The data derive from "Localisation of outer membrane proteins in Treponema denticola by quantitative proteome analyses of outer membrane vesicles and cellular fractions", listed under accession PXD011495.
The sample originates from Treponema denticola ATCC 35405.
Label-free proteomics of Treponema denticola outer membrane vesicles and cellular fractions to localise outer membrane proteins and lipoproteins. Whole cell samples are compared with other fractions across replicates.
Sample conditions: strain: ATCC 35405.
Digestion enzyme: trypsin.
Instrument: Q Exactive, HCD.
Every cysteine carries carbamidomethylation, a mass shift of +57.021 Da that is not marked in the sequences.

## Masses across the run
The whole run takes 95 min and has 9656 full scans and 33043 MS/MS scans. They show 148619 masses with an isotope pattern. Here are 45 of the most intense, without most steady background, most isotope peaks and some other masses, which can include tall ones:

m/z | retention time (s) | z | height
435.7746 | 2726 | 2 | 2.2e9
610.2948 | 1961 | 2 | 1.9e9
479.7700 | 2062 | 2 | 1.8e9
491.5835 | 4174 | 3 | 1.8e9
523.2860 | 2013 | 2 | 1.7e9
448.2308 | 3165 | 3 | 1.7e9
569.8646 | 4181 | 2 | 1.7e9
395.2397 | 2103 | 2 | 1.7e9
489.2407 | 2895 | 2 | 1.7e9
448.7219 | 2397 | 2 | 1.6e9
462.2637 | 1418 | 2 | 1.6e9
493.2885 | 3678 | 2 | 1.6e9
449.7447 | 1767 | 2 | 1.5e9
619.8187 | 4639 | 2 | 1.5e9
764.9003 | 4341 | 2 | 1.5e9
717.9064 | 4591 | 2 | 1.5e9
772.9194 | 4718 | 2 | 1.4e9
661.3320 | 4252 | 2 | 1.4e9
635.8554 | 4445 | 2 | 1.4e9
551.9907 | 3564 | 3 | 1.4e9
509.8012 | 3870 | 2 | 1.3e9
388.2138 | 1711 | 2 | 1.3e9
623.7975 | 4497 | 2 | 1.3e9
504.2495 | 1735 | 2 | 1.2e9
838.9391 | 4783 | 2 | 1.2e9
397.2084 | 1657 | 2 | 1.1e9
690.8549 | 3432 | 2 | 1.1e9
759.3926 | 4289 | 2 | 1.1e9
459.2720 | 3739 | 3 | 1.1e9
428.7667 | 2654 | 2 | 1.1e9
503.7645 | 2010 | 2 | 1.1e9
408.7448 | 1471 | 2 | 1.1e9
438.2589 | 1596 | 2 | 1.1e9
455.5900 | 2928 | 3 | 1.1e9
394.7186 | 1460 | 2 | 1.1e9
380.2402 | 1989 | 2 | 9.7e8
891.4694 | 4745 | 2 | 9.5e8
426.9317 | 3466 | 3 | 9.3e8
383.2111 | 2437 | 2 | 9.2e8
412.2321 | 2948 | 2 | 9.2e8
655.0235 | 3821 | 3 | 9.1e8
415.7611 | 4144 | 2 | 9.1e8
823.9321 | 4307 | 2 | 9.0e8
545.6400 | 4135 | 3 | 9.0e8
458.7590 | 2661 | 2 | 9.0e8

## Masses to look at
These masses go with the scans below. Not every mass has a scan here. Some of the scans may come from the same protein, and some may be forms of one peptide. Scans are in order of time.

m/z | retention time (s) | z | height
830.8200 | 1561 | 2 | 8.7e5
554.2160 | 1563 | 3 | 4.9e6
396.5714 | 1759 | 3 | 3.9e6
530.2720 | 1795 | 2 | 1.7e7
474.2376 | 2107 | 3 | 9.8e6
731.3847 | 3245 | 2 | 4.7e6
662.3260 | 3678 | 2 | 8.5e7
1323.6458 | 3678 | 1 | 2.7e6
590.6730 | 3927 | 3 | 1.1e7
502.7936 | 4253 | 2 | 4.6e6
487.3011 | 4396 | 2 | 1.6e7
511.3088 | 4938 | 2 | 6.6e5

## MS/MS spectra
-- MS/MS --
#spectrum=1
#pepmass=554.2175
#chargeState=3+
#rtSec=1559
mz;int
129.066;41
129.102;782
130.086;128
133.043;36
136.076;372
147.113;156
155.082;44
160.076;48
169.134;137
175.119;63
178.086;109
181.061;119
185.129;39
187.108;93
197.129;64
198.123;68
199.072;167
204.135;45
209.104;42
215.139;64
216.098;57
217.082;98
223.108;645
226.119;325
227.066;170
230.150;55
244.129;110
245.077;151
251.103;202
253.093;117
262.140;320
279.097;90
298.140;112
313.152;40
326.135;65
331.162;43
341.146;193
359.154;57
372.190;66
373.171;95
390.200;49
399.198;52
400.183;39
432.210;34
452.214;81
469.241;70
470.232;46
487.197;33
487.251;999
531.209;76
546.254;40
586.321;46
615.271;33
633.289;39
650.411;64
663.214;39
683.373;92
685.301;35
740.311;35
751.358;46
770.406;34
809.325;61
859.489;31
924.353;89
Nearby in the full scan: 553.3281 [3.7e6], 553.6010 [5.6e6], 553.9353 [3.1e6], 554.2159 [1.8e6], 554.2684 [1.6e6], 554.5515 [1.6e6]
Candidate: SYDYAHDSYCHDK - high
Fragment assignments:
y1-18: 129.10
y1-17: 130.09
imm(C(cam)): 133.04
imm(Y): 136.08
y1: 147.11
a2: 223.11
y2-18: 244.13
b2: 251.10
y2: 262.14
y3: 399.20
internal-DYAH: 487.20
y8(2+): 531.21
y6: 809.33
y7: 924.35

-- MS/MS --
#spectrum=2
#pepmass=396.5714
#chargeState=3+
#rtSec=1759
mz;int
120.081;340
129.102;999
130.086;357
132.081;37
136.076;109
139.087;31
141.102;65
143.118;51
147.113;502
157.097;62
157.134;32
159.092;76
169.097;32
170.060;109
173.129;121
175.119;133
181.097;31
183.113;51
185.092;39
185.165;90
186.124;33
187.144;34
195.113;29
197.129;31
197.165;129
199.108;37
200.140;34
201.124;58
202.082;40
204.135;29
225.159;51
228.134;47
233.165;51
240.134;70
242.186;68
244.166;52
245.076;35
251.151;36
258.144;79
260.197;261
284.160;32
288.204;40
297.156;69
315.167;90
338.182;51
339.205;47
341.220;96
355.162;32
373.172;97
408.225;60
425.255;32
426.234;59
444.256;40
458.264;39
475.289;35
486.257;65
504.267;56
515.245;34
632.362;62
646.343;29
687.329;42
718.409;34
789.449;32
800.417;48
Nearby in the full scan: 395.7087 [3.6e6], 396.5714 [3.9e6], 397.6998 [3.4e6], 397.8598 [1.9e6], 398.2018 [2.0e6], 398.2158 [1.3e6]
Candidate: KLNSIKEDIK - high
Fragment assignments:
y1-18: 129.10
y1-17: 130.09
y1: 147.11
b2-17: 225.16
b2: 242.19
y2: 260.20
internal-LNS-18: 297.16
internal-LNS: 315.17
b3-17: 339.21
internal-KED-18: 355.16
internal-KED: 373.17
y7-17(2+): 408.23
b4-18: 425.26
b4-17: 426.23
internal-SIKE: 458.26
y4-18: 486.26
y4: 504.27
y5: 632.36

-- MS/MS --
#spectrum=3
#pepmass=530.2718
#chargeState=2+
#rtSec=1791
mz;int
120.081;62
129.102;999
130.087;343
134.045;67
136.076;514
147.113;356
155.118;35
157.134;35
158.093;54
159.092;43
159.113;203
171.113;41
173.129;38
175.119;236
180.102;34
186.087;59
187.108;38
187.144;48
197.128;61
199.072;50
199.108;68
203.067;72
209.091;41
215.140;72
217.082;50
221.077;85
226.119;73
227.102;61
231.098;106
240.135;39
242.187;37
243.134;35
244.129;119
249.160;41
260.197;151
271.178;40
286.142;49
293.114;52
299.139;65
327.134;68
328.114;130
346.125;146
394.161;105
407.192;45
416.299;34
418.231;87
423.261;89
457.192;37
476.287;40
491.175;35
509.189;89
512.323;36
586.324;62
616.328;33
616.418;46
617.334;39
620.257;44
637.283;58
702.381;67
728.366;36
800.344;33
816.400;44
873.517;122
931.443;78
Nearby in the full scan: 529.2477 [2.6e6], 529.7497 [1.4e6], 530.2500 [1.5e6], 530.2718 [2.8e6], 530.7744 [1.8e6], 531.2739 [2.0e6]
Candidate: KDTEYYLK - high
Fragment assignments:
y1-18: 129.10
y1-17: 130.09
imm(Y): 136.08
y1: 147.11
b2-18: 226.12
b2-17: 227.10
y2-18: 242.19
b2: 244.13
y2: 260.20
internal-DTE-18: 328.11
internal-DTE: 346.13
internal-TEY: 394.16
y3: 423.26
b4-17: 457.19
internal-DTEY: 509.19
y4: 586.32
b5-17: 620.26
b5: 637.28
b6: 800.34
y7: 931.44

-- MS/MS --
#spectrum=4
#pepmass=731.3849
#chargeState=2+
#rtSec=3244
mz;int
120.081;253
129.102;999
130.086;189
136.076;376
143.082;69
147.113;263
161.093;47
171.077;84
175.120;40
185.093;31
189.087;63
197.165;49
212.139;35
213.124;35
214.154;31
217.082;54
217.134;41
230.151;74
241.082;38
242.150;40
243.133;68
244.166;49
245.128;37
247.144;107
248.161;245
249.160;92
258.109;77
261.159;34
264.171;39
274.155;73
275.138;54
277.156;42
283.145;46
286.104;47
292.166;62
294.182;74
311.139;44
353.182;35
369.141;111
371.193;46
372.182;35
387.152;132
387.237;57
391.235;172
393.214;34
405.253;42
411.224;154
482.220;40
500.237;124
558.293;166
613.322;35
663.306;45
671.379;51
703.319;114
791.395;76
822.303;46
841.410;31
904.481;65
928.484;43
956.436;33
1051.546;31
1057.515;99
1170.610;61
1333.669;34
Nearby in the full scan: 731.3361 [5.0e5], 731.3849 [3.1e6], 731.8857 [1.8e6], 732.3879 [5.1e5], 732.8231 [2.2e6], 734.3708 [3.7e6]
Candidate: KYIEEQIFYTK - high
Fragment assignments:
imm(F): 120.08
y1-18: 129.10
y1-17: 130.09
imm(Y): 136.08
y1: 147.11
internal-QI-28: 214.15
y2-18: 230.15
internal-QI: 242.15
internal-IE: 243.13
y2: 248.16
internal-YI-28: 249.16
internal-EQ: 258.11
internal-IF: 261.16
a2: 264.17
b2-18: 274.16
b2-17: 275.14
internal-YI: 277.16
internal-FY-28: 283.15
b2: 292.17
internal-FY: 311.14
internal-EQI-18: 353.18
internal-EEQ-18: 369.14
internal-EQI: 371.19
internal-EEQ: 387.15
b3-18: 387.24
y3-18: 393.21
b3: 405.25
y3: 411.22
internal-IEEQ: 500.24
y4: 558.29
y5: 671.38
b6: 791.40
b7: 904.48
y7: 928.48
b8: 1051.55
y8: 1057.52
y9: 1170.61
y10: 1333.67

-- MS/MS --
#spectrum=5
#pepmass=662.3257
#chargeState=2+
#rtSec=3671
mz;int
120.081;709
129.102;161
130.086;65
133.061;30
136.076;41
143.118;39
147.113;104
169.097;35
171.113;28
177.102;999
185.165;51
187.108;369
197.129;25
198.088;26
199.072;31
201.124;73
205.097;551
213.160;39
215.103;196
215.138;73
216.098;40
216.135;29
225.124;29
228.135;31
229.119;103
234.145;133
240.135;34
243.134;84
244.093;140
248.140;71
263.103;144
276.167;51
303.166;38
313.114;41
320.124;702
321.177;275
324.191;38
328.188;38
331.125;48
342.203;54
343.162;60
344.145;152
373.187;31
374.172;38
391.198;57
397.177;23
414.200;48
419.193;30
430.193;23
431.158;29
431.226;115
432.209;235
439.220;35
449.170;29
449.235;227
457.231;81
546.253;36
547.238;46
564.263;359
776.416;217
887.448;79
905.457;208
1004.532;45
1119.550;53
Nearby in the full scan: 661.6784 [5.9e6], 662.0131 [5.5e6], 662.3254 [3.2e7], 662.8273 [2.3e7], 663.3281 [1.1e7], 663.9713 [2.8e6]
Candidate: GFDVELVDQSSK - high
Fragment assignments:
imm(F): 120.08
y1-18: 129.10
y1-17: 130.09
y1: 147.11
a2: 177.10
internal-LV-28: 185.17
internal-DV-28: 187.11
internal-QS-18: 198.09
internal-VE-28: 201.12
b2: 205.10
internal-LV: 213.16
internal-DV: 215.10
internal-EL-28: 215.14
internal-QS: 216.10
y2-18: 216.14
internal-EL-18: 225.12
internal-VE: 229.12
y2: 234.15
internal-EL: 243.13
internal-DQ: 244.09
internal-FD: 263.10
y3-18: 303.17
internal-DQS-18: 313.11
b3: 320.12
y3: 321.18
internal-VEL-18: 324.19
internal-LVD: 328.19
internal-DQS: 331.13
internal-VEL: 342.20
internal-VDQ: 343.16
internal-DVE: 344.15
a4: 391.20
b4: 419.19
internal-VDQS: 430.19
y4-18: 431.23
y4-17: 432.21
y4: 449.24
internal-DVEL: 457.23
y5-18: 546.25
y5-17: 547.24
y5: 564.26
y7: 776.42
y8-18: 887.45
y8: 905.46
y9: 1004.53
y10: 1119.55

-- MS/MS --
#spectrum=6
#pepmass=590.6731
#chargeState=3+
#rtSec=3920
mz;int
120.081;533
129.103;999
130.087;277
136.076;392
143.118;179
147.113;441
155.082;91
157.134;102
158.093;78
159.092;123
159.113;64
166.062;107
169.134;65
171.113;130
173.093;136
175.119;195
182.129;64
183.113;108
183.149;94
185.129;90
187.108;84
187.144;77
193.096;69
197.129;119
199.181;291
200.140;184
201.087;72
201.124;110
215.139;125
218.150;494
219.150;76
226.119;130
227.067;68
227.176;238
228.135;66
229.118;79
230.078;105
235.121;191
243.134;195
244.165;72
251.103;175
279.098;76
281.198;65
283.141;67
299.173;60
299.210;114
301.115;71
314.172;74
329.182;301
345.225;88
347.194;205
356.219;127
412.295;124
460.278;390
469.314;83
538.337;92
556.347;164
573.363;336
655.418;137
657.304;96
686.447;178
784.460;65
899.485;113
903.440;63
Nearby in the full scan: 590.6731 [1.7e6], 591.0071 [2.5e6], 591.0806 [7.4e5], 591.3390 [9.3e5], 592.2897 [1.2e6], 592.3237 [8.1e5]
Candidate: KAVLGSVEDNALIIEAK - high
Fragment assignments:
y1-18: 129.10
y1-17: 130.09
y1: 147.11
b2-18: 182.13
b2-17: 183.11
b2: 200.14
y2-17: 201.12
y2: 218.15
b3-18: 281.20
internal-NAL: 299.17
b3: 299.21
internal-DNA: 301.12
internal-IEA: 314.17
y3-18: 329.18
y3: 347.19
internal-IIE: 356.22
b4: 412.30
y4: 460.28
b5: 469.31
b6-18: 538.34
b6: 556.35
y5: 573.36
b7: 655.42
y6: 686.45
b8: 784.46
b9: 899.49

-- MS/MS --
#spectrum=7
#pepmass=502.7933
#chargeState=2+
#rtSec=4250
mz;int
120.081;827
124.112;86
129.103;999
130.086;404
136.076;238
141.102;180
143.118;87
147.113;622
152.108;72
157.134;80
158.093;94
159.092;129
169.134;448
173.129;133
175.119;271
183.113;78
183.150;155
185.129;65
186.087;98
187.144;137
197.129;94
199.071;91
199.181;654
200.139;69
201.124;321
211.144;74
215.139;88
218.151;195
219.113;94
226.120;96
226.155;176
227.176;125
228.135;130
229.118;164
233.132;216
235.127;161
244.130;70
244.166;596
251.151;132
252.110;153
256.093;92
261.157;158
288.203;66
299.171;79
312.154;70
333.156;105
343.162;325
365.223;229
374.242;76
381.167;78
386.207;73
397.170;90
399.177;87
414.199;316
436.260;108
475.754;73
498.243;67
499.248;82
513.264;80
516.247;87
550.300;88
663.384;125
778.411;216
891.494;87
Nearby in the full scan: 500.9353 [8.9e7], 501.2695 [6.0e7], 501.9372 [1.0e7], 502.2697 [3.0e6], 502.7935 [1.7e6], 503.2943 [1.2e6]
Candidate: ILDLNAFAK - high
Fragment assignments:
imm(F): 120.08
y1-18: 129.10
y1-17: 130.09
y1: 147.11
a2: 199.18
y2-18: 200.14
y2-17: 201.12
y2: 218.15
b2: 227.18
internal-LNA: 299.17
internal-NAF: 333.16
internal-DLN: 343.16
y3: 365.22
internal-DLNA: 414.20
y4: 436.26
y5: 550.30
y6: 663.38
y7: 778.41
y8: 891.49

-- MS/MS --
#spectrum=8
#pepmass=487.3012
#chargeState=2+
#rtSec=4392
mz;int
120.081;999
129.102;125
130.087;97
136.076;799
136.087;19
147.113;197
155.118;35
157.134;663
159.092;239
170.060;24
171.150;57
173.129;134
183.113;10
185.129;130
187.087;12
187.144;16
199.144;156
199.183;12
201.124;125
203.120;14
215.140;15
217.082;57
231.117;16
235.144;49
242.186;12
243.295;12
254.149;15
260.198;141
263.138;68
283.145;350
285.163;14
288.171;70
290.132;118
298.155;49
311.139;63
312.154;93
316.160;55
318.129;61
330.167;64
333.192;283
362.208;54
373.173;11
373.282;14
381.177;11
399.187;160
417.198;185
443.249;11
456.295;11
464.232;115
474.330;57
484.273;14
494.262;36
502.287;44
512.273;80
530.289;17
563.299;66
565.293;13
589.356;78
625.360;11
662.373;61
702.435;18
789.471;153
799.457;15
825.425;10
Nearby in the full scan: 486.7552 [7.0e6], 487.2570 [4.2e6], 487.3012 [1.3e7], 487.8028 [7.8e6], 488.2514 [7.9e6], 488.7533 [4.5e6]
Candidate: ALSIDTILK - high
Fragment assignments:
y1-18: 129.10
y1-17: 130.09
y1: 147.11
a2: 157.13
b2: 185.13
y2-18: 242.19
b3-18: 254.15
y2: 260.20
internal-IDT-18: 312.15
internal-IDT: 330.17
y3: 373.28
internal-SIDT: 417.20
internal-IDTI: 443.25
y4: 474.33
y5: 589.36
y6: 702.44
y7: 789.47

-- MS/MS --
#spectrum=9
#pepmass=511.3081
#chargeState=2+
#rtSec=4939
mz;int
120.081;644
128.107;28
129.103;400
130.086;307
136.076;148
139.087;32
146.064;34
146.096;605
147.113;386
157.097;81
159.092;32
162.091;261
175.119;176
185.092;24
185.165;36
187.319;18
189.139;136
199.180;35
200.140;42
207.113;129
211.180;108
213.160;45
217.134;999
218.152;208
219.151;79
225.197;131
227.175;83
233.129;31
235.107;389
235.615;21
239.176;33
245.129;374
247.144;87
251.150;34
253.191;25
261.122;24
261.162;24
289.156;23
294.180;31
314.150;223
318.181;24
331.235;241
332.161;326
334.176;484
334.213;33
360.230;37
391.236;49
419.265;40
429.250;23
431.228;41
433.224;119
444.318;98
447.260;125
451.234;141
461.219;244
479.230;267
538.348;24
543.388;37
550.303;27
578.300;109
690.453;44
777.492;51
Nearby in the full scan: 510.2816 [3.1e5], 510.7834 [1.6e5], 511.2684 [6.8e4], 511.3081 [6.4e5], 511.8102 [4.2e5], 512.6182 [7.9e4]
Candidate: (+26.02)-FASFVILAK - fairly high
Fragment assignments:
imm(F): 120.08
y1-18: 129.10
y1-17: 130.09
a1: 146.10
y1: 147.11
internal-VI-28: 185.17
internal-IL-28: 199.18
y2-18: 200.14
internal-SF-28: 207.11
internal-VI: 213.16
a2: 217.13
y2: 218.15
internal-FV-28: 219.15
internal-IL: 227.18
internal-SF: 235.11
b2: 245.13
internal-FV: 247.14
b3-18: 314.15
y3: 331.24
b3: 332.16
internal-SFV: 334.18
internal-FVI: 360.23
y4: 444.32
internal-SFVI: 447.26
a4: 451.23
b4-18: 461.22
b4: 479.23
y5: 543.39
a5: 550.30
b5: 578.30
y6: 690.45
y7: 777.49

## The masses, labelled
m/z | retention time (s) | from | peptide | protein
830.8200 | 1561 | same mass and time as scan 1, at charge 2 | SYDYAHDSYCHDK | DUF4954 domain-containing protein (Q73PF3)
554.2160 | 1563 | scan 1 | SYDYAHDSYCHDK | DUF4954 domain-containing protein (Q73PF3)
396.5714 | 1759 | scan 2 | KLNSIKEDIK | DUF4954 domain-containing protein (Q73PF3)
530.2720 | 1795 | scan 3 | KDTEYYLK | DUF4954 domain-containing protein (Q73PF3)
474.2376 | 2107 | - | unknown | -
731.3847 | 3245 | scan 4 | KYIEEQIFYTK | DUF4954 domain-containing protein (Q73PF3)
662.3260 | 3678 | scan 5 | GFDVELVDQSSK | rpsJ
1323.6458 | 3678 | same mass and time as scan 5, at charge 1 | GFDVELVDQSSK | rpsJ
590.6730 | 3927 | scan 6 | KAVLGSVEDNALIIEAK | DUF4954 domain-containing protein (Q73PF3)
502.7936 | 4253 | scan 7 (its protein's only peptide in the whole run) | ILDLNAFAK | histidine kinase (Q73K41) (rests on one peptide)
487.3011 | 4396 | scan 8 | ALSIDTILK | DUF4954 domain-containing protein (Q73PF3)
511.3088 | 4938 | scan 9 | (+26.02)-FASFVILAK | DUF4954 domain-containing protein (Q73PF3)

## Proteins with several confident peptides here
- Scans 1, 2, 3, 4, 6, 8 and 9: 7 peptides of DUF4954 domain-containing protein (TDE_0846, Q73PF3). These scans cover residues 393-401, 496-504, 591-600, 613-625, 659-669 and 689-713 of its 720 residues.